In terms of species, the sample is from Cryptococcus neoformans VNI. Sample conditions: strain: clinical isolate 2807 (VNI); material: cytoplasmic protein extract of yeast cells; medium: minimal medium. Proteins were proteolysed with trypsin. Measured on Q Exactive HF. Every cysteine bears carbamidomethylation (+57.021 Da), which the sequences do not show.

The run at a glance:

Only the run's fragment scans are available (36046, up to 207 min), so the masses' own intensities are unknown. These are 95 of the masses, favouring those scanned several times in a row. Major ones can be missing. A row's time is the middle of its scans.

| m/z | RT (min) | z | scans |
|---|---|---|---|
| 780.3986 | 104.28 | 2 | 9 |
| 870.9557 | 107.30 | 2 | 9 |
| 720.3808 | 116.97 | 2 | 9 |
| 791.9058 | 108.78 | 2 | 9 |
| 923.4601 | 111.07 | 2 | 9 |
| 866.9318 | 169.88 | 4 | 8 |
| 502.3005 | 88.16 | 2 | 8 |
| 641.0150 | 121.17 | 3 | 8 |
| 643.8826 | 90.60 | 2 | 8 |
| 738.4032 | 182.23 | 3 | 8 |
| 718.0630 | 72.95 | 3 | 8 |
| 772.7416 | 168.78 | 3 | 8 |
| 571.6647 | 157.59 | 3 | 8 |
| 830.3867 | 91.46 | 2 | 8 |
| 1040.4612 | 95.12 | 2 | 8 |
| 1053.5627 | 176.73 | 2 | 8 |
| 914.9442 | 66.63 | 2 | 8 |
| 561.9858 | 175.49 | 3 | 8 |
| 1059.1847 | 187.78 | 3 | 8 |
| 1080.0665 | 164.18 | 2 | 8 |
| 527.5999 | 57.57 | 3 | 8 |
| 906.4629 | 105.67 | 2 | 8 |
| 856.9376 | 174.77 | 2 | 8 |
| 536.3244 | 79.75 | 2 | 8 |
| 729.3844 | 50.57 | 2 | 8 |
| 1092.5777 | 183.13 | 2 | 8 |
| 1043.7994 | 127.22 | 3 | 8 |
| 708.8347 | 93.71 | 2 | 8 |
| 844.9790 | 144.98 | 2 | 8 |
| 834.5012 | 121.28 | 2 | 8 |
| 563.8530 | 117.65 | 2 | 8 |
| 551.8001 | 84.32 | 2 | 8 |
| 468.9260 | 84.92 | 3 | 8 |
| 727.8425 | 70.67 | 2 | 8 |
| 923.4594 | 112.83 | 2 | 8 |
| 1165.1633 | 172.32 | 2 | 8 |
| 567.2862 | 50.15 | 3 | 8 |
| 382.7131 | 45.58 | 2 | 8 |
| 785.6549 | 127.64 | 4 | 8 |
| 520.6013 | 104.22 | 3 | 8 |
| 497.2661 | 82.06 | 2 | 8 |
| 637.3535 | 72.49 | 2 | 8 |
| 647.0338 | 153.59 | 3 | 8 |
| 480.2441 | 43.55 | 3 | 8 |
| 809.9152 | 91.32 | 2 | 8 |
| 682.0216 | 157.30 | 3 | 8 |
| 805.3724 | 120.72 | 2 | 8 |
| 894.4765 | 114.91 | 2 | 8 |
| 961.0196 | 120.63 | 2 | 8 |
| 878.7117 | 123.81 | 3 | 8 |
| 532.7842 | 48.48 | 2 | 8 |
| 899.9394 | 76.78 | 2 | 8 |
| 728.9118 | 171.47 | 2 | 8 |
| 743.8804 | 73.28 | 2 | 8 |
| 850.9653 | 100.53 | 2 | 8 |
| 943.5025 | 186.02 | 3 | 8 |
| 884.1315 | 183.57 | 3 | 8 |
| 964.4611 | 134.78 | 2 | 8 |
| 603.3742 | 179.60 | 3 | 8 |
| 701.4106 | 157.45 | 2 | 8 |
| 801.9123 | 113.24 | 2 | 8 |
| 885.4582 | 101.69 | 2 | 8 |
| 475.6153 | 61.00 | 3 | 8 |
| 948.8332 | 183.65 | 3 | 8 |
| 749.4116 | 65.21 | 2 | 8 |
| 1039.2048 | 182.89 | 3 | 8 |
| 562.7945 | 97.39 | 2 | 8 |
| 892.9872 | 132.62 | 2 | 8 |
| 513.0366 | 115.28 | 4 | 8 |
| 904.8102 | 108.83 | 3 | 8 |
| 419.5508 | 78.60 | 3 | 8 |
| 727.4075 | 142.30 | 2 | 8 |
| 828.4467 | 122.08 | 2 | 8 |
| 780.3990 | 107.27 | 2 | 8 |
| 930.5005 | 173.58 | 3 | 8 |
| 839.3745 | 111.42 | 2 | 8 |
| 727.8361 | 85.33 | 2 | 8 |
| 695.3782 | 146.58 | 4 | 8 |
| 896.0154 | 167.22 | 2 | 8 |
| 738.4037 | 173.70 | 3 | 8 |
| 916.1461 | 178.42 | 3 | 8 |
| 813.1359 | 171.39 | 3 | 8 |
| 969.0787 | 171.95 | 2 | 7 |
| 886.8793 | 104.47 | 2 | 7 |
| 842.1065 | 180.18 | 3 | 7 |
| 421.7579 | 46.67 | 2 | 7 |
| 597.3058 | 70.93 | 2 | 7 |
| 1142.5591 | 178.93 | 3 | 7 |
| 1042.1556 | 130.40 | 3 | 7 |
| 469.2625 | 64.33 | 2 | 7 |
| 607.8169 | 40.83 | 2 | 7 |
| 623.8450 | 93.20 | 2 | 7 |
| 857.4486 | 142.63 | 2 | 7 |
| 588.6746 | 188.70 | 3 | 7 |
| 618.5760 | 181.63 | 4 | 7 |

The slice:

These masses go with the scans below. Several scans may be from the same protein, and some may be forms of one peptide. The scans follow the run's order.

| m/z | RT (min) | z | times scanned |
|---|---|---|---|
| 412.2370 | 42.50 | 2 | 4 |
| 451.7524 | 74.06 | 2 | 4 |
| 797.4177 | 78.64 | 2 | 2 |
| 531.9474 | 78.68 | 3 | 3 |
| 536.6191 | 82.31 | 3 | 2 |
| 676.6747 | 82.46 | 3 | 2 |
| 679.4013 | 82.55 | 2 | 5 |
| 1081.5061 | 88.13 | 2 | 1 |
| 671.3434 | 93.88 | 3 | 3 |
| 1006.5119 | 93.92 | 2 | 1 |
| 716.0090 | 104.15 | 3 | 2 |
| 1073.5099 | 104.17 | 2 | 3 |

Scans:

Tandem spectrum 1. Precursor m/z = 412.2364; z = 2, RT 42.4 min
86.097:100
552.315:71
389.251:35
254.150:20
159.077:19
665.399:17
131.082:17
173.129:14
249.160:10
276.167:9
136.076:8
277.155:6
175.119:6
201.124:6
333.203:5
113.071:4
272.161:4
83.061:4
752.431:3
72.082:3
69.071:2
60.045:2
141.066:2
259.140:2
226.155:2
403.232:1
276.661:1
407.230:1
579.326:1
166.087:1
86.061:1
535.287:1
Peptide candidates:
- ASIYLTR: 0.99
Source protein: Aspartate aminotransferase (CNAG_06088, J9W2G0)
Peak annotations:
- 175.119: y1+
- 276.167: y2+
- 389.251: y3+
- 552.315: y4+
- 276.661: y4++
- 665.399: y5+
- 333.203: y5++
- 752.431: y6+
- 159.077: b2+
- 272.161: b3+
- 259.140: y2-NH3+
- 535.287: y4-NH3+
- 141.066: b2-H2O+
- 254.150: b3-H2O+
- 131.082: a2+
- 403.232: parent-H2O++
- 173.129: int. SI-CO
- 201.124: int. SI
- 249.160: int. IY-CO
- 277.155: int. IY
- 60.045: imm(S)
- 86.097: imm(L/I)
- 136.076: imm(Y)

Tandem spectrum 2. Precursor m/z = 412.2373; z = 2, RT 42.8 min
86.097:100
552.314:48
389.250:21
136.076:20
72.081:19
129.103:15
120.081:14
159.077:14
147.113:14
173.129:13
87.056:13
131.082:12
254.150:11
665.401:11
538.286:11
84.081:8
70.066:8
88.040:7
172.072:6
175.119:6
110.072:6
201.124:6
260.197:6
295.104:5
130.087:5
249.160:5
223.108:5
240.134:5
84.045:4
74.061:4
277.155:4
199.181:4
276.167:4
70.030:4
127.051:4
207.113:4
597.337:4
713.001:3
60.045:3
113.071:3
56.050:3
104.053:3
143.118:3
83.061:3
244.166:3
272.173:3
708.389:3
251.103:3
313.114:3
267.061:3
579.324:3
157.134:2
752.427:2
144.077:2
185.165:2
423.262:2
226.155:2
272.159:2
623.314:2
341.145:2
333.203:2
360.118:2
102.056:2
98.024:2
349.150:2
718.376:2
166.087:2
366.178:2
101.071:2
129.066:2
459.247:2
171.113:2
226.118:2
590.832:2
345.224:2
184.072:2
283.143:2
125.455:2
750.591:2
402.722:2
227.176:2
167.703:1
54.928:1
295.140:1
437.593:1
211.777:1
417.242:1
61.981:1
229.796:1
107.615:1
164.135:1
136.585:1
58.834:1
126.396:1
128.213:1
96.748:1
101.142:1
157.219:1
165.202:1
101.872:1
The same precursor as scan 1 and at about the same time. Shared peaks include that scan's b3+, y1+, y2+, y3+, y4+, y5+, y5++ and y6+.
Peptide candidates:
- ASIYLTR: 0.99
Source protein: Aspartate aminotransferase (CNAG_06088, J9W2G0)
Peak annotations:
- 175.119: y1+
- 276.167: y2+
- 389.250: y3+
- 552.314: y4+
- 665.401: y5+
- 333.203: y5++
- 752.427: y6+
- 159.077: b2+
- 272.159: b3+
- 254.150: b3-H2O+
- 131.082: a2+
- 244.166: a3+
- 173.129: int. SI-CO
- 201.124: int. SI
- 249.160: int. IY-CO
- 277.155: int. IY
- 60.045: imm(S)
- 74.061: imm(T)
- 86.097: imm(L/I)
- 136.076: imm(Y)

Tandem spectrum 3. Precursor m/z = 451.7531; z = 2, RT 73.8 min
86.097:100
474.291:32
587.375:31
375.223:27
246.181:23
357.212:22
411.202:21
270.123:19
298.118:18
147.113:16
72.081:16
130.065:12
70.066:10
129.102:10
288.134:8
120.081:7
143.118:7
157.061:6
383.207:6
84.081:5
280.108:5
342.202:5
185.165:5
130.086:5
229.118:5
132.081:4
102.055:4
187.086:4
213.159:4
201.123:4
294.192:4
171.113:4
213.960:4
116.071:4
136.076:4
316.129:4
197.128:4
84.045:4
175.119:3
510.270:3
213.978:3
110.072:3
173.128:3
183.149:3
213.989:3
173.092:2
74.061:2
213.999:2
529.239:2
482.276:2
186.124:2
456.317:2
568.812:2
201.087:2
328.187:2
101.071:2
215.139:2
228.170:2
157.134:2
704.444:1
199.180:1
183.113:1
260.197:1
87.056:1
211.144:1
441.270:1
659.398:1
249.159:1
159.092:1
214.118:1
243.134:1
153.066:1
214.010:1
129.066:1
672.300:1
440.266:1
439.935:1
Peptide candidates:
- EWLVEVK: 0.99
Source protein: Aspartate aminotransferase (CNAG_06088, J9W2G0)
Peak annotations:
- 147.113: y1+
- 246.181: y2+
- 375.223: y3+
- 474.291: y4+
- 587.375: y5+
- 294.192: y5++
- 316.129: b2+
- 129.102: y1-H2O+
- 130.086: y1-NH3+
- 228.170: y2-H2O+
- 357.212: y3-H2O+
- 298.118: b2-H2O+
- 411.202: b3-H2O+
- 510.270: b4-H2O+
- 102.055: a1+
- 288.134: a2+
- 185.165: int. LV-CO
- 201.123: int. VE-CO
- 213.159: int. LV
- 229.118: int. VE
- 328.187: int. VEV
- 342.202: int. LVE
- 441.270: int. LVEV
- 72.081: imm(V)
- 84.045: imm(E-H2O)
- 84.081: imm(K-NH3)
- 86.097: imm(L/I)
- 159.092: imm(W)

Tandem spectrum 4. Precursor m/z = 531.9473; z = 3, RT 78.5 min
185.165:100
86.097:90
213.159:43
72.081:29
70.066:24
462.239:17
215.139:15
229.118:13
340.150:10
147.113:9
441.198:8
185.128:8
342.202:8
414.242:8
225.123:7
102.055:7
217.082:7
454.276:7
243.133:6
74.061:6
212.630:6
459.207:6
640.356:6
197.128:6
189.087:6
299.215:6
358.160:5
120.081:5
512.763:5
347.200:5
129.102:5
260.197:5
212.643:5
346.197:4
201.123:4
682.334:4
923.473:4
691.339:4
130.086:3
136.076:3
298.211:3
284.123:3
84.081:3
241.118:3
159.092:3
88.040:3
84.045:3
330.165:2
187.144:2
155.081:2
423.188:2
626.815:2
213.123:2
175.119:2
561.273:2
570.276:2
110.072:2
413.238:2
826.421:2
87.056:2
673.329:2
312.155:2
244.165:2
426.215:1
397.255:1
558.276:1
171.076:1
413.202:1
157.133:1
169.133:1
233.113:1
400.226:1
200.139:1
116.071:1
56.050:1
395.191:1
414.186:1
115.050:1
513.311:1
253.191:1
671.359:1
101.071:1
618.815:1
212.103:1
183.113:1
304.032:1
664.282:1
Peptide candidates:
- LVELDTPGEWGHIK: 0.99
Source protein: Aspartate aminotransferase (CNAG_06088, J9W2G0)
Peak annotations:
- 147.113: y1+
- 74.061: y1++
- 260.197: y2+
- 397.255: y3+
- 454.276: y4+
- 640.356: y5+
- 826.421: y7+
- 923.473: y8+
- 462.239: y8++
- 512.763: y9++
- 570.276: y10++
- 626.815: y11++
- 691.339: y12++
- 213.159: b2+
- 342.202: b3+
- 671.359: b6+
- 129.102: y1-H2O+
- 130.086: y1-NH3+
- 561.273: y10-H2O++
- 682.334: y12-H2O++
- 185.165: a2+
- 155.081: int. PG
- 189.087: int. DT-CO
- 201.123: int. VE-CO
- 215.139: int. EL-CO
- 217.082: int. DT
- 225.123: int. EL-H2O
- 229.118: int. VE
- 243.133: int. EL
- 284.123: int. PGE
- 312.155: int. LDT-H2O
- 330.165: int. LDT
- 340.150: int. ELD-H2O
- 358.160: int. ELD
- 459.207: int. ELDT
- 664.282: int. PGEWGH
- 70.066: imm(P)
- 72.081: imm(V)
- 84.045: imm(E-H2O)
- 84.081: imm(K-NH3)
- 86.097: imm(L/I)
- 88.040: imm(D)
- 102.055: imm(E)
- 110.072: imm(H)
- 159.092: imm(W)

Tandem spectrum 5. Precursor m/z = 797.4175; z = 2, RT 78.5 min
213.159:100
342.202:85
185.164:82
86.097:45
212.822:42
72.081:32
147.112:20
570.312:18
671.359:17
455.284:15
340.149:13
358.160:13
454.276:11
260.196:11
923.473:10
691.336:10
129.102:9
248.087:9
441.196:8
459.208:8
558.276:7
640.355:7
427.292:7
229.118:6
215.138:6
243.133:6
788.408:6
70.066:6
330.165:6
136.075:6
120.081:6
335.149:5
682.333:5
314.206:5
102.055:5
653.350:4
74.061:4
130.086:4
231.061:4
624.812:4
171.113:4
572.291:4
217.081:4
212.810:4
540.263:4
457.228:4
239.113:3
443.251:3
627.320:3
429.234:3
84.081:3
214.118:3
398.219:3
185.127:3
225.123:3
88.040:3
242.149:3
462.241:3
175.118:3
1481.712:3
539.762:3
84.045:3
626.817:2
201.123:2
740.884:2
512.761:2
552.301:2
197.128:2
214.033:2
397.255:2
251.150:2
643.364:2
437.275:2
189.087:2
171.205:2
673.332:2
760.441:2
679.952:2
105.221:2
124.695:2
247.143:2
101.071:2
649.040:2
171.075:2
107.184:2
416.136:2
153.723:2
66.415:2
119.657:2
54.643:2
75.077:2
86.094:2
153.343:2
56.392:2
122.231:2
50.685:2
Same neutral mass as scan 4, at another charge and at about the same time. Recurring here: that scan's y3+, y4+, y5+, y8+, y8++, y9++, y11++ and y12++.
Peptide candidates:
- LVELDTPGEWGHIK: 0.99
Source protein: Aspartate aminotransferase (CNAG_06088, J9W2G0)
Peak annotations:
- 147.112: y1+
- 260.196: y2+
- 397.255: y3+
- 454.276: y4+
- 640.355: y5+
- 923.473: y8+
- 462.241: y8++
- 512.761: y9++
- 626.817: y11++
- 691.336: y12++
- 213.159: b2+
- 342.202: b3+
- 455.284: b4+
- 570.312: b5+
- 671.359: b6+
- 129.102: y1-H2O+
- 130.086: y1-NH3+
- 682.333: y12-H2O++
- 437.275: b4-H2O+
- 552.301: b5-H2O+
- 653.350: b6-H2O+
- 185.164: a2+
- 314.206: a3+
- 427.292: a4+
- 643.364: a6+
- 788.408: parent-H2O++
- 189.087: int. DT-CO
- 201.123: int. VE-CO
- 215.138: int. EL-CO
- 217.081: int. DT
- 225.123: int. EL-H2O
- 229.118: int. VE
- 243.133: int. EL
- 251.150: int. HI
- 330.165: int. LDT
- 340.149: int. ELD-H2O
- 358.160: int. ELD
- 457.228: int. VELD
- 459.208: int. ELDT
- 70.066: imm(P)
- 72.081: imm(V)
- 74.061: imm(T)
- 84.045: imm(E-H2O)
- 84.081: imm(K-NH3)
- 86.097: imm(L/I)
- 88.040: imm(D)
- 102.055: imm(E)
- 627.320: y11++ 13C

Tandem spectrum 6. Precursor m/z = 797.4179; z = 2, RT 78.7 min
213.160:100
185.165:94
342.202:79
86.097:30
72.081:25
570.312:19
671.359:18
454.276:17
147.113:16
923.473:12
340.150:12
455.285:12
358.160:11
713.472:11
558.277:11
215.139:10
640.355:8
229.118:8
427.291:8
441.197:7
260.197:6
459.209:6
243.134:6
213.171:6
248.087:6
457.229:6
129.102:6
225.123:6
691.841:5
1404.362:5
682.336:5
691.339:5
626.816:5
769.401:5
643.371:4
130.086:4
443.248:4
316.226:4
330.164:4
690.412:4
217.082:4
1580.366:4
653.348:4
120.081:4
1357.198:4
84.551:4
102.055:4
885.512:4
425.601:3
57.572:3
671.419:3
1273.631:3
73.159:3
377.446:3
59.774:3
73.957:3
Same precursor as scan 5 and at about the same time. The peaks in common include scan 5's b6+, y1+, y2+, y4+, y5+, y8+, y11++ and y12++.
Peptide candidates:
- LVELDTPGEWGHIK: 0.99
Source protein: Aspartate aminotransferase (CNAG_06088, J9W2G0)
Peak annotations:
- 147.113: y1+
- 260.197: y2+
- 454.276: y4+
- 640.355: y5+
- 769.401: y6+
- 923.473: y8+
- 626.816: y11++
- 691.339: y12++
- 213.160: b2+
- 342.202: b3+
- 455.285: b4+
- 570.312: b5+
- 671.359: b6+
- 129.102: y1-H2O+
- 130.086: y1-NH3+
- 682.336: y12-H2O++
- 653.348: b6-H2O+
- 185.165: a2+
- 427.291: a4+
- 215.139: int. EL-CO
- 217.082: int. DT
- 225.123: int. EL-H2O
- 229.118: int. VE
- 243.134: int. EL
- 330.164: int. LDT
- 340.150: int. ELD-H2O
- 358.160: int. ELD
- 457.229: int. VELD
- 459.209: int. ELDT
- 72.081: imm(V)
- 86.097: imm(L/I)
- 102.055: imm(E)
- 691.841: y12++ 13C

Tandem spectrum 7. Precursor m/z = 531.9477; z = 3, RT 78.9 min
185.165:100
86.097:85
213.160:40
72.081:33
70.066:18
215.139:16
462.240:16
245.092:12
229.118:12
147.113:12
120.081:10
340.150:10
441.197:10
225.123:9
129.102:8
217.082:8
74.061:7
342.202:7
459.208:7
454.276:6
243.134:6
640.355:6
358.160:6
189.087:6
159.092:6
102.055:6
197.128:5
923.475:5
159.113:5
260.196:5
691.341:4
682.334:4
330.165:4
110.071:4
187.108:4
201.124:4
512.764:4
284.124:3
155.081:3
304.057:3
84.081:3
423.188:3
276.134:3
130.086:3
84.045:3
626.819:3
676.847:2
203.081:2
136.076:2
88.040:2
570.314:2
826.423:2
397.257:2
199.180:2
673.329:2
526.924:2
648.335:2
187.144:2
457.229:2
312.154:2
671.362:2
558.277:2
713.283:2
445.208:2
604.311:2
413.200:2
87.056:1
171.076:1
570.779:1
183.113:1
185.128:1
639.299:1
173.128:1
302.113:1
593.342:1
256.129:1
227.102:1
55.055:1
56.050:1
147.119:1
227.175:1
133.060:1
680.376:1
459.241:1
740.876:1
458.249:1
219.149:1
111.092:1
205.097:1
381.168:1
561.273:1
The same neutral mass as scan 6, in a different charge state and at about the same time. Recurring here: that scan's b6+, y1+, y2+, y4+, y5+, y8+, y11++ and y12++.
Peptide candidates:
- LVELDTPGEWGHIK: 0.99
Source protein: Aspartate aminotransferase (CNAG_06088, J9W2G0)
Peak annotations:
- 147.113: y1+
- 74.061: y1++
- 260.196: y2+
- 397.257: y3+
- 454.276: y4+
- 640.355: y5+
- 826.423: y7+
- 923.475: y8+
- 462.240: y8++
- 512.764: y9++
- 626.819: y11++
- 691.341: y12++
- 740.876: y13++
- 213.160: b2+
- 342.202: b3+
- 570.314: b5+
- 671.362: b6+
- 129.102: y1-H2O+
- 130.086: y1-NH3+
- 561.273: y10-H2O++
- 682.334: y12-H2O++
- 185.165: a2+
- 155.081: int. PG
- 189.087: int. DT-CO
- 201.124: int. VE-CO
- 215.139: int. EL-CO
- 217.082: int. DT
- 225.123: int. EL-H2O
- 229.118: int. VE
- 243.134: int. EL
- 256.129: int. TPG
- 284.124: int. PGE
- 312.154: int. LDT-H2O
- 330.165: int. LDT
- 340.150: int. ELD-H2O
- 358.160: int. ELD
- 381.168: int. WGH
- 457.229: int. VELD
- 459.208: int. ELDT
- 70.066: imm(P)
- 72.081: imm(V)
- 84.045: imm(E-H2O)
- 84.081: imm(K-NH3)
- 86.097: imm(L/I)
- 88.040: imm(D)
- 102.055: imm(E)
- 110.071: imm(H)
- 159.092: imm(W)

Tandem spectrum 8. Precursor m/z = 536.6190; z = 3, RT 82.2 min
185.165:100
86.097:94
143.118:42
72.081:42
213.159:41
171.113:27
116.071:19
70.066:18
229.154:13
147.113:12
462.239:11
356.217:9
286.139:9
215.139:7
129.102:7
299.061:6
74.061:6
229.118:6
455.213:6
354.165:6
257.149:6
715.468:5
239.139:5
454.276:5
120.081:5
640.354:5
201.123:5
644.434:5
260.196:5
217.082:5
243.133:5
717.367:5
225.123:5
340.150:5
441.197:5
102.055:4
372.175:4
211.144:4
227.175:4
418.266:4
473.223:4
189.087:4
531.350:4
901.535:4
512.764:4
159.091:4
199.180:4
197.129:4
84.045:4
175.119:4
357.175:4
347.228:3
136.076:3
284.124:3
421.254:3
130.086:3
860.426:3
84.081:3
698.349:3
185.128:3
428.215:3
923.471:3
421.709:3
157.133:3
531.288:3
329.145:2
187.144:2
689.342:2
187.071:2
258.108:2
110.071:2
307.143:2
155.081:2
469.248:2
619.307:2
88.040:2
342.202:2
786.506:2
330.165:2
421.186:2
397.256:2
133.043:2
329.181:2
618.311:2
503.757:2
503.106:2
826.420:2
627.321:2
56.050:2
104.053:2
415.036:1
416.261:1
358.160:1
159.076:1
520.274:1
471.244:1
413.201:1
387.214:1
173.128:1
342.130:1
Relative to scan 7, the neutral mass is about 14.01 Da heavier. Shared peaks include scan 7's y2+, y3+, y4+, y5+, y7+, y8+, y8++ and y9++. Shifted by that mass, divided by the ion's charge: scan 7's b3+ to 356.217, y12++ to 698.349.
Peptide candidates:
- LVE[Methyl]LDTPGEWGHIK: 0.85
Source protein: Aspartate aminotransferase (CNAG_06088, J9W2G0)
Peak annotations:
- 147.113: y1+
- 74.061: y1++
- 260.196: y2+
- 397.256: y3+
- 454.276: y4+
- 640.354: y5+
- 826.420: y7+
- 923.471: y8+
- 462.239: y8++
- 512.764: y9++
- 698.349: y12++
- 213.159: b2+
- 356.217: b3+
- 129.102: y1-H2O+
- 130.086: y1-NH3+
- 503.757: y9-H2O++
- 618.311: y11-NH3++
- 689.342: y12-H2O++
- 185.165: a2+
- 155.081: int. PG
- 159.076: int. GE-CO
- 187.071: int. GE
- 189.087: int. DT-CO
- 201.123: int. LD-CO
- 215.139: int. VE[Methyl]-CO
- 217.082: int. DT
- 225.123: int. VE[Methyl]-H2O
- 229.118: int. LD
- 229.154: int. E[Methyl]L-CO
- 239.139: int. E[Methyl]L-H2O
- 243.133: int. VE[Methyl]
- 257.149: int. E[Methyl]L
- 284.124: int. PGE
- 330.165: int. LDT
- 354.165: int. E[Methyl]LD-H2O
- 372.175: int. E[Methyl]LD
- 471.244: int. VE[Methyl]LD
- 473.223: int. E[Methyl]LDT
- 70.066: imm(P)
- 72.081: imm(V)
- 84.045: imm(E-H2O)
- 84.081: imm(K-NH3)
- 86.097: imm(L/I)
- 88.040: imm(D)
- 102.055: imm(E)
- 110.071: imm(H)
- 159.091: imm(W)

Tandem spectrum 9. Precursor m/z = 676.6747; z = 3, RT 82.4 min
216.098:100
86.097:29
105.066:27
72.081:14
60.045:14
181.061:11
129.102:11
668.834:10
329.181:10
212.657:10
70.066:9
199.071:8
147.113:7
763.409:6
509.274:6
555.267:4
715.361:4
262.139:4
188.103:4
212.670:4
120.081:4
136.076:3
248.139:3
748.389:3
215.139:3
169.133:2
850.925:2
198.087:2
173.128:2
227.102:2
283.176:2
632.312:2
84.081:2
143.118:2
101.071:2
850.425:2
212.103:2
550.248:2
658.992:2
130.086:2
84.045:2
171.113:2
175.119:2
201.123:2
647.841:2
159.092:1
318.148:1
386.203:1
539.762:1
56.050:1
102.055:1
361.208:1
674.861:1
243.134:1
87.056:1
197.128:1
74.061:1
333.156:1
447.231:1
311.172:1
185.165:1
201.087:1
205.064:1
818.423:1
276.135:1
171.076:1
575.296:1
Peptide candidates:
- SQIGM[Oxidation]FSFTGLKPEQVDK: 0.99
Source protein: Aspartate aminotransferase (CNAG_06088, J9W2G0)
Peak annotations:
- 147.113: y1+
- 74.061: y1++
- 262.139: y2+
- 361.208: y3+
- 715.361: y6+
- 674.861: y12++
- 748.389: y13++
- 850.425: y15++
- 216.098: b2+
- 329.181: b3+
- 386.203: b4+
- 129.102: y1-H2O+
- 130.086: y1-NH3+
- 818.423: y15-CH4SO++
- 198.087: b2-H2O+
- 199.071: b2-NH3+
- 311.172: b3-H2O+
- 60.045: a1+
- 188.103: a2+
- 143.118: int. IG-CO
- 171.113: int. IG
- 205.064: int. GM[Oxidation]
- 227.102: int. PE
- 318.148: int. IGM[Oxidation]
- 70.066: imm(P)
- 72.081: imm(V)
- 84.045: imm(E-H2O)
- 84.081: imm(K-NH3)
- 86.097: imm(L/I)
- 101.071: imm(Q)
- 102.055: imm(E)
- 120.081: imm(F)
- 850.925: y15++ 13C

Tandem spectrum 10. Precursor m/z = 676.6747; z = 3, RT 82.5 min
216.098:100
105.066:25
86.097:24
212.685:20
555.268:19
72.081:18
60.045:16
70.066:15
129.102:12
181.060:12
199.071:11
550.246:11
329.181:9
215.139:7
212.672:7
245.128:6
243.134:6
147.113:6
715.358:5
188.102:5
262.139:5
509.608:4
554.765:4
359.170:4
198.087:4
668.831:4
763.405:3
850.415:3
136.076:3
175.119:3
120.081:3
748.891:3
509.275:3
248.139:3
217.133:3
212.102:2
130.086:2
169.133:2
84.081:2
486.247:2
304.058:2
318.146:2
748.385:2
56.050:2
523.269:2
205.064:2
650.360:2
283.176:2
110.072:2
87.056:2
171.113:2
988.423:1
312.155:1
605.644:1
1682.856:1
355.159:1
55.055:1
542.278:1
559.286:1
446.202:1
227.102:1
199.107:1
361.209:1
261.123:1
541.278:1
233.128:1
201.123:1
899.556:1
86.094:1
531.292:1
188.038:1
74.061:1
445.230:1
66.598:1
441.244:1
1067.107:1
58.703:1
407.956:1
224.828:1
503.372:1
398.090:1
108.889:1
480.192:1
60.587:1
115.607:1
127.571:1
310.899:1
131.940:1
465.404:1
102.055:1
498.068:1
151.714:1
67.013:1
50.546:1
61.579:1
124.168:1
Same precursor as scan 9 and at about the same time. The peaks in common include that scan's b3+, y1+, y1++, y2+, y3+, y6+, y13++ and y15++.
Peptide candidates:
- SQIGM[Oxidation]FSFTGLKPEQVDK: 0.90
Source protein: Aspartate aminotransferase (CNAG_06088, J9W2G0)
Peak annotations:
- 147.113: y1+
- 74.061: y1++
- 262.139: y2+
- 361.209: y3+
- 715.358: y6+
- 748.385: y13++
- 850.415: y15++
- 216.098: b2+
- 329.181: b3+
- 129.102: y1-H2O+
- 130.086: y1-NH3+
- 198.087: b2-H2O+
- 199.071: b2-NH3+
- 312.155: b3-NH3+
- 60.045: a1+
- 188.102: a2+
- 171.113: int. IG
- 199.107: int. PE-CO
- 205.064: int. GM[Oxidation]
- 227.102: int. PE
- 318.146: int. IGM[Oxidation]
- 355.159: int. PEQ
- 70.066: imm(P)
- 72.081: imm(V)
- 84.081: imm(K-NH3)
- 86.097: imm(L/I)
- 102.055: imm(E)
- 120.081: imm(F)
- 748.891: y13++ 13C

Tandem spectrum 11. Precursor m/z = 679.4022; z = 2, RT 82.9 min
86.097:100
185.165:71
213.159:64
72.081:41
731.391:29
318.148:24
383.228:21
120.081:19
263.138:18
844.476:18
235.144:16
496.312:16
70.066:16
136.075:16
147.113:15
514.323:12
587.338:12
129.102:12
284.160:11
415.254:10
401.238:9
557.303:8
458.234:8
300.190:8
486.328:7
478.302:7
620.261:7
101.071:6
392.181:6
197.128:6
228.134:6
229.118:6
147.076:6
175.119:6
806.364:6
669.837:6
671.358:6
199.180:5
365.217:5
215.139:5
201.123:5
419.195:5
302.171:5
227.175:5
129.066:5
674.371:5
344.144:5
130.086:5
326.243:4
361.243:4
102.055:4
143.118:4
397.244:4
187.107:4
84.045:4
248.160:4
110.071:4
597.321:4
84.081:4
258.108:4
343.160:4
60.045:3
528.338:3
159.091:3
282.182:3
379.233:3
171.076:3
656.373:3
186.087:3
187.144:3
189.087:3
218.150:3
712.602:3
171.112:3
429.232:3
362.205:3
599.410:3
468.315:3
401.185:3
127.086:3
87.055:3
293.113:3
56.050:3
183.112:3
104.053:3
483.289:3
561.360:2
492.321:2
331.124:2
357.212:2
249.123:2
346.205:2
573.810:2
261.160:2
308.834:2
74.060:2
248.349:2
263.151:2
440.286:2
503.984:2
Peptide candidates:
- LVSTILGSPELTK: 0.99
Source protein: Aspartate aminotransferase (CNAG_06088, J9W2G0)
Peak annotations:
- 147.113: y1+
- 248.160: y2+
- 361.243: y3+
- 587.338: y5+
- 674.371: y6+
- 731.391: y7+
- 844.476: y8+
- 213.159: b2+
- 300.190: b3+
- 401.238: b4+
- 514.323: b5+
- 129.102: y1-H2O+
- 130.086: y1-NH3+
- 282.182: b3-H2O+
- 383.228: b4-H2O+
- 496.312: b5-H2O+
- 185.165: a2+
- 486.328: a5+
- 143.118: int. LG-CO
- 171.076: int. ST-H2O
- 171.112: int. LG
- 187.107: int. VS
- 187.144: int. TI-CO
- 189.087: int. ST
- 197.128: int. TI-H2O
- 199.180: int. IL-CO
- 215.139: int. TI
- 227.175: int. IL
- 284.160: int. STI-H2O
- 302.171: int. STI
- 415.254: int. STIL
- 60.045: imm(S)
- 70.066: imm(P)
- 72.081: imm(V)
- 74.060: imm(T)
- 84.045: imm(E-H2O)
- 84.081: imm(K-NH3)
- 86.097: imm(L/I)
- 102.055: imm(E)

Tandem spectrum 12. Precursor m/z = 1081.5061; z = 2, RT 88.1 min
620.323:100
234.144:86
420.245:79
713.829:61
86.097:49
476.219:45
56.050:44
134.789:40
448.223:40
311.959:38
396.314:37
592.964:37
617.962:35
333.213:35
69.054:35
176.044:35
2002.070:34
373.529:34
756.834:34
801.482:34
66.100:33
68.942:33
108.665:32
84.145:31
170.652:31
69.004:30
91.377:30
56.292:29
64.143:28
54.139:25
Peptide candidates:
- ISM[Oxidation]AGLNSNNVDYFAESVSK: 0.90
Source protein: Aspartate aminotransferase (CNAG_06088, J9W2G0)
Peak annotations:
- 234.144: y2+
- 333.213: y3+
- 420.245: y4+
- 620.323: y6+
- 476.219: b5+
- 448.223: a5+
- 86.097: imm(L/I)

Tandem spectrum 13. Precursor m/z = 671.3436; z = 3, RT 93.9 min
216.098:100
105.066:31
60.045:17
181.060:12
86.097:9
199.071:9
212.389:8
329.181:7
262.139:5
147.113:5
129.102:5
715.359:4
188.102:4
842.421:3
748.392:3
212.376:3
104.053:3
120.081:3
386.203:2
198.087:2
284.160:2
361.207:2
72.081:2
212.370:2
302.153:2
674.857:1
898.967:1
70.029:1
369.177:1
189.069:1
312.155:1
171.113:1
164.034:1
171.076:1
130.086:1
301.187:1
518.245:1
Against scan 9, this peptide measures about 15.99 Da lighter. The peaks in common include scan 9's b3+, b4+, y1+, y2+, y3+, y6+, y12++ and y13++. Shifted by that mass, divided by the ion's charge: that scan's y15++ to 842.421.
Peptide candidates:
- SQIGMFSFTGLKPEQVDK: 0.99
Source protein: Aspartate aminotransferase (CNAG_06088, J9W2G0)
Peak annotations:
- 147.113: y1+
- 262.139: y2+
- 361.207: y3+
- 715.359: y6+
- 674.857: y12++
- 748.392: y13++
- 842.421: y15++
- 898.967: y16++
- 216.098: b2+
- 329.181: b3+
- 386.203: b4+
- 129.102: y1-H2O+
- 130.086: y1-NH3+
- 198.087: b2-H2O+
- 199.071: b2-NH3+
- 312.155: b3-NH3+
- 369.177: b4-NH3+
- 60.045: a1+
- 188.102: a2+
- 301.187: a3+
- 171.113: int. IG
- 189.069: int. GM
- 302.153: int. IGM
- 72.081: imm(V)
- 86.097: imm(L/I)
- 104.053: imm(M)
- 120.081: imm(F)

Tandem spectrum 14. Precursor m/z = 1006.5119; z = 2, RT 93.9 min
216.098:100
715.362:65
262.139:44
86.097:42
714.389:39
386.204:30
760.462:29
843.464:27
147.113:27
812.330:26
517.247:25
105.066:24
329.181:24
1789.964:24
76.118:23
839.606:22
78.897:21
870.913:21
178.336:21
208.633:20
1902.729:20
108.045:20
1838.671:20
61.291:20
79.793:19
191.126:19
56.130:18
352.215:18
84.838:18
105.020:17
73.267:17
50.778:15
Same neutral mass as scan 13, in a different charge state and at about the same time. The peaks in common include that scan's b2+, b3+, b4+, y1+, y2+ and y6+.
Peptide candidates:
- SQIGMFSFTGLKPEQVDK: 0.90
Source protein: Aspartate aminotransferase (CNAG_06088, J9W2G0)
Peak annotations:
- 147.113: y1+
- 262.139: y2+
- 715.362: y6+
- 843.464: y7+
- 216.098: b2+
- 329.181: b3+
- 386.204: b4+
- 517.247: b5+
- 86.097: imm(L/I)

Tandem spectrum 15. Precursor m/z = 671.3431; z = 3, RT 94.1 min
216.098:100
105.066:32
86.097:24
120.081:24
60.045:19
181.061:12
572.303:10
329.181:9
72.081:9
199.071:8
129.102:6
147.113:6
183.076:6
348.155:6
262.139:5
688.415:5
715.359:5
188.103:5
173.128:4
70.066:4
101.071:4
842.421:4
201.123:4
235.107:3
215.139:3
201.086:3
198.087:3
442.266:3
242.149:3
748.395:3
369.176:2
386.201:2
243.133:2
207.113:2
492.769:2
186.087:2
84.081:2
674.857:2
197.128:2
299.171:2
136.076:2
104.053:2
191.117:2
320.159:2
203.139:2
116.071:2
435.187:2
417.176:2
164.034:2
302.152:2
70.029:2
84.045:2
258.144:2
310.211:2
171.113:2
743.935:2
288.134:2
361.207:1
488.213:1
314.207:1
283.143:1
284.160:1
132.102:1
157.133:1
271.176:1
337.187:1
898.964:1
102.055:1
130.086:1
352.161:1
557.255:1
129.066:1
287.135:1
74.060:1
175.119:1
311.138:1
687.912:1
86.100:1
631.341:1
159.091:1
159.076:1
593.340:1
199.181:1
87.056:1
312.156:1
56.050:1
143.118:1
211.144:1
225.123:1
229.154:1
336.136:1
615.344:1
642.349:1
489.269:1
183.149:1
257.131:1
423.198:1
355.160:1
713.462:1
The same precursor as scan 13 and at about the same time. The peaks in common include scan 13's y1+, y2+, y3+, y6+, y12++, y13++, y15++ and y16++.
Peptide candidates:
- SQIGMFSFTGLKPEQVDK: 0.99
Source protein: Aspartate aminotransferase (CNAG_06088, J9W2G0)
Peak annotations:
- 147.113: y1+
- 74.060: y1++
- 262.139: y2+
- 361.207: y3+
- 489.269: y4+
- 715.359: y6+
- 631.341: y11++
- 674.857: y12++
- 748.395: y13++
- 842.421: y15++
- 898.964: y16++
- 216.098: b2+
- 329.181: b3+
- 386.201: b4+
- 129.102: y1-H2O+
- 130.086: y1-NH3+
- 198.087: b2-H2O+
- 199.071: b2-NH3+
- 312.156: b3-NH3+
- 369.176: b4-NH3+
- 60.045: a1+
- 188.103: a2+
- 143.118: int. IG-CO
- 159.076: int. TG
- 171.113: int. IG
- 207.113: int. FS-CO
- 235.107: int. FS
- 242.149: int. QI
- 299.171: int. QIG
- 302.152: int. IGM
- 336.136: int. GMF
- 355.160: int. PEQ
- 70.066: imm(P)
- 72.081: imm(V)
- 84.045: imm(E-H2O)
- 84.081: imm(K-NH3)
- 86.097: imm(L/I)
- 101.071: imm(Q)
- 102.055: imm(E)
- 104.053: imm(M)
- 120.081: imm(F)

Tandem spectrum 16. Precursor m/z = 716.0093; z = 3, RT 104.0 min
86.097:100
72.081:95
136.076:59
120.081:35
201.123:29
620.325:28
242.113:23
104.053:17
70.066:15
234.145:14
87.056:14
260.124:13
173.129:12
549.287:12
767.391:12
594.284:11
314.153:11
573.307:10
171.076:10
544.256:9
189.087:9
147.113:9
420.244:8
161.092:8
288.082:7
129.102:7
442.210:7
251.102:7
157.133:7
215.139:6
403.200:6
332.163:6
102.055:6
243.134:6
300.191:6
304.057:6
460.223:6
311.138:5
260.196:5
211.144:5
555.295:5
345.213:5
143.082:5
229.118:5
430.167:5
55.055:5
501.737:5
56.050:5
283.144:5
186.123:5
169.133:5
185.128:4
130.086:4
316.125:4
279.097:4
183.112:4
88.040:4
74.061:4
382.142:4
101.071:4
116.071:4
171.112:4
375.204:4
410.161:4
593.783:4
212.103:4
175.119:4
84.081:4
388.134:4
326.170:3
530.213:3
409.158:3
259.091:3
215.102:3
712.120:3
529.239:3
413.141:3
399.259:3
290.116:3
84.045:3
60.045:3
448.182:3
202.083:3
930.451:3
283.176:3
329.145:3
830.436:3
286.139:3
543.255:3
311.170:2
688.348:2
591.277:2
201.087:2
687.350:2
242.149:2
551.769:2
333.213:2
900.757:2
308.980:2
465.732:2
Relative to scan 12, this peptide measures about 15.99 Da lighter. Shared peaks include that scan's y2+, y3+, y4+ and y6+. Shifted by that mass: that scan's b5+ to 460.223.
Peptide candidates:
- ISMAGLNSNNVDYFAESVSK: 0.99
Source protein: Aspartate aminotransferase (CNAG_06088, J9W2G0)
Peak annotations:
- 147.113: y1+
- 74.061: y1++
- 234.145: y2+
- 333.213: y3+
- 420.244: y4+
- 549.287: y5+
- 620.325: y6+
- 767.391: y7+
- 930.451: y8+
- 465.732: y8++
- 201.123: b2+
- 332.163: b3+
- 403.200: b4+
- 460.223: b5+
- 573.307: b6+
- 687.350: b7+
- 129.102: y1-H2O+
- 130.086: y1-NH3+
- 183.112: b2-H2O+
- 314.153: b3-H2O+
- 442.210: b5-H2O+
- 555.295: b6-H2O+
- 173.129: a2+
- 375.204: a4+
- 171.112: int. GL
- 201.087: int. AE
- 202.083: int. NS
- 215.102: int. VD
- 242.149: int. AGL
- 251.102: int. DY-CO
- 279.097: int. DY
- 283.144: int. YF-CO
- 290.116: int. SMA
- 311.138: int. YF
- 316.125: int. NSN
- 329.145: int. NVD
- 430.167: int. NSNN
- 60.045: imm(S)
- 72.081: imm(V)
- 84.045: imm(E-H2O)
- 84.081: imm(K-NH3)
- 86.097: imm(L/I)
- 87.056: imm(N)
- 88.040: imm(D)
- 102.055: imm(E)
- 104.053: imm(M)
- 120.081: imm(F)
- 136.076: imm(Y)

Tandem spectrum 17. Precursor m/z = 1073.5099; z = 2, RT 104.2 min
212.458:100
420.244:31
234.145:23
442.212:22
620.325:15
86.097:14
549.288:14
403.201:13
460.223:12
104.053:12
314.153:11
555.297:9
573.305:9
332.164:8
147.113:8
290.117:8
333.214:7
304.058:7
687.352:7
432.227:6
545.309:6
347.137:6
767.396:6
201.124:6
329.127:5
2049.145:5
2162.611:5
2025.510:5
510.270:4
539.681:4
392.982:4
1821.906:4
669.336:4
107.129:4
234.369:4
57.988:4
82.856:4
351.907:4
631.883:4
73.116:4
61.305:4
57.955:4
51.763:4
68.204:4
Same neutral mass as scan 16, at another charge and at about the same time. Recurring here: scan 16's b7+, y1+, y2+, y3+, y4+, y5+, y6+ and y7+.
Peptide candidates:
- ISMAGLNSNNVDYFAESVSK: 0.99
Source protein: Aspartate aminotransferase (CNAG_06088, J9W2G0)
Peak annotations:
- 147.113: y1+
- 234.145: y2+
- 333.214: y3+
- 420.244: y4+
- 549.288: y5+
- 620.325: y6+
- 767.396: y7+
- 201.124: b2+
- 332.164: b3+
- 403.201: b4+
- 460.223: b5+
- 573.305: b6+
- 687.352: b7+
- 314.153: b3-H2O+
- 442.212: b5-H2O+
- 555.297: b6-H2O+
- 669.336: b7-H2O+
- 432.227: a5+
- 545.309: a6+
- 290.117: int. SMA
- 347.137: int. SMAG
- 86.097: imm(L/I)
- 104.053: imm(M)

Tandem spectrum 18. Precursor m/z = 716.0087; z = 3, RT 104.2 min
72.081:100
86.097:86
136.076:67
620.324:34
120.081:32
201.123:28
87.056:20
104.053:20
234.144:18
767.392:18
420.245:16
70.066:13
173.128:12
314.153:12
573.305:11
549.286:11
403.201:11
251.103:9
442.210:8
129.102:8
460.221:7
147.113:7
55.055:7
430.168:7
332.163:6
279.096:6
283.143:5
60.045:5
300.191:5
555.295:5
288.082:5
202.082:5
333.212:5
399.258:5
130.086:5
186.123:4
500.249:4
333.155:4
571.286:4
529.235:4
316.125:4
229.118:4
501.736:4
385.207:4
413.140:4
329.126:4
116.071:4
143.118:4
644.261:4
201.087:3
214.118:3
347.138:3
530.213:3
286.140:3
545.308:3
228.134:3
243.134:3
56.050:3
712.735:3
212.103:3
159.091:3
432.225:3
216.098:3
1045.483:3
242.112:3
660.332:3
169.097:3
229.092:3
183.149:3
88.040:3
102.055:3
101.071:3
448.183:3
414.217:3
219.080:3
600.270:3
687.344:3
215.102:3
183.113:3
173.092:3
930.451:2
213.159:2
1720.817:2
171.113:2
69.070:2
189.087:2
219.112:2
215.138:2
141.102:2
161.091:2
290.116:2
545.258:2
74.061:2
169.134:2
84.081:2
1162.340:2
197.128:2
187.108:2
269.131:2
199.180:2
The same neutral mass as scan 17, in a different charge state and at about the same time. The peaks in common include that scan's b7+, y1+, y2+, y3+, y4+, y5+, y6+ and y7+.
Peptide candidates:
- ISMAGLNSNNVDYFAESVSK: 0.99
Source protein: Aspartate aminotransferase (CNAG_06088, J9W2G0)
Peak annotations:
- 147.113: y1+
- 74.061: y1++
- 234.144: y2+
- 333.212: y3+
- 420.245: y4+
- 549.286: y5+
- 620.324: y6+
- 767.392: y7+
- 930.451: y8+
- 1045.483: y9+
- 201.123: b2+
- 332.163: b3+
- 403.201: b4+
- 460.221: b5+
- 573.305: b6+
- 687.344: b7+
- 129.102: y1-H2O+
- 130.086: y1-NH3+
- 183.113: b2-H2O+
- 314.153: b3-H2O+
- 442.210: b5-H2O+
- 555.295: b6-H2O+
- 173.128: a2+
- 432.225: a5+
- 545.308: a6+
- 143.118: int. GL-CO
- 169.097: int. SV-H2O
- 171.113: int. GL
- 173.092: int. AE-CO
- 186.123: int. NV-CO
- 187.108: int. SV
- 201.087: int. AE
- 202.082: int. NS
- 214.118: int. NV
- 215.102: int. VD
- 219.080: int. SM
- 219.112: int. FA
- 228.134: int. LN
- 229.092: int. NN
- 251.103: int. DY-CO
- 279.096: int. DY
- 290.116: int. SMA
- 316.125: int. NSN
- 347.138: int. SMAG
- 430.168: int. NSNN
- 60.045: imm(S)
- 72.081: imm(V)
- 84.081: imm(K-NH3)
- 86.097: imm(L/I)
- 87.056: imm(N)
- 88.040: imm(D)
- 102.055: imm(E)
- 104.053: imm(M)
- 120.081: imm(F)
- 136.076: imm(Y)

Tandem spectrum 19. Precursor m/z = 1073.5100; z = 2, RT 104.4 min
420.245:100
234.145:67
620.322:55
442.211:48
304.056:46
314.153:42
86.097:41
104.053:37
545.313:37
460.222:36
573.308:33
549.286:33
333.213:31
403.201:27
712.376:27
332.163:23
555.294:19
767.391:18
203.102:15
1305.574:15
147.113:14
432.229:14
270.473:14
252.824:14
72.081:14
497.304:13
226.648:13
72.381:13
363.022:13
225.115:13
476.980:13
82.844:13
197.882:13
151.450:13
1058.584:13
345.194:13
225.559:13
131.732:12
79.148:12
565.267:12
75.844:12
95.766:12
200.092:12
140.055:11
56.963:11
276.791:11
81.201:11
The same precursor as scan 17 and at about the same time. Shared peaks include that scan's b6+, y1+, y2+, y3+, y4+, y5+, y6+ and y7+.
Peptide candidates:
- ISMAGLNSNNVDYFAESVSK: 0.99
Source protein: Aspartate aminotransferase (CNAG_06088, J9W2G0)
Peak annotations:
- 147.113: y1+
- 234.145: y2+
- 333.213: y3+
- 420.245: y4+
- 549.286: y5+
- 620.322: y6+
- 767.391: y7+
- 332.163: b3+
- 403.201: b4+
- 460.222: b5+
- 573.308: b6+
- 314.153: b3-H2O+
- 442.211: b5-H2O+
- 555.294: b6-H2O+
- 432.229: a5+
- 545.313: a6+
- 72.081: imm(V)
- 86.097: imm(L/I)
- 104.053: imm(M)

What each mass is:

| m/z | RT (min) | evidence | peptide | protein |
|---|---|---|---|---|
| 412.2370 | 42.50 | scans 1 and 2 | ASIYLTR | Aspartate aminotransferase (J9W2G0) |
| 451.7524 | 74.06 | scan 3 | EWLVEVK | Aspartate aminotransferase (J9W2G0) |
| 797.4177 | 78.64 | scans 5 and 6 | LVELDTPGEWGHIK | Aspartate aminotransferase (J9W2G0) |
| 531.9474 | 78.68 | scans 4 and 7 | LVELDTPGEWGHIK | Aspartate aminotransferase (J9W2G0) |
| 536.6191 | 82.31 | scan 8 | LVE[Methyl]LDTPGEWGHIK | Aspartate aminotransferase (J9W2G0) |
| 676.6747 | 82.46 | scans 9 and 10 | SQIGM[Oxidation]FSFTGLKPEQVDK | Aspartate aminotransferase (J9W2G0) |
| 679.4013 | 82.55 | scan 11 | LVSTILGSPELTK | Aspartate aminotransferase (J9W2G0) |
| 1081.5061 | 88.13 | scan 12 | ISM[Oxidation]AGLNSNNVDYFAESVSK | Aspartate aminotransferase (J9W2G0) |
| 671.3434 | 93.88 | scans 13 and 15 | SQIGMFSFTGLKPEQVDK | Aspartate aminotransferase (J9W2G0) |
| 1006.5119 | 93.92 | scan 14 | SQIGMFSFTGLKPEQVDK | Aspartate aminotransferase (J9W2G0) |
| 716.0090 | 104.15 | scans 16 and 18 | ISMAGLNSNNVDYFAESVSK | Aspartate aminotransferase (J9W2G0) |
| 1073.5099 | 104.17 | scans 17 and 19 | ISMAGLNSNNVDYFAESVSK | Aspartate aminotransferase (J9W2G0) |

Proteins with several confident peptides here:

- Scans 1, 2, 3, 4, 5, 6, 7, 8, 9, 10, 11, 12, 13, 14, 15, 16, 17, 18 and 19: 6 peptides of Aspartate aminotransferase (CNAG_06088, J9W2G0). These scans cover residues 325-344, 361-392, 397-403 and 407-426 of its 432 residues.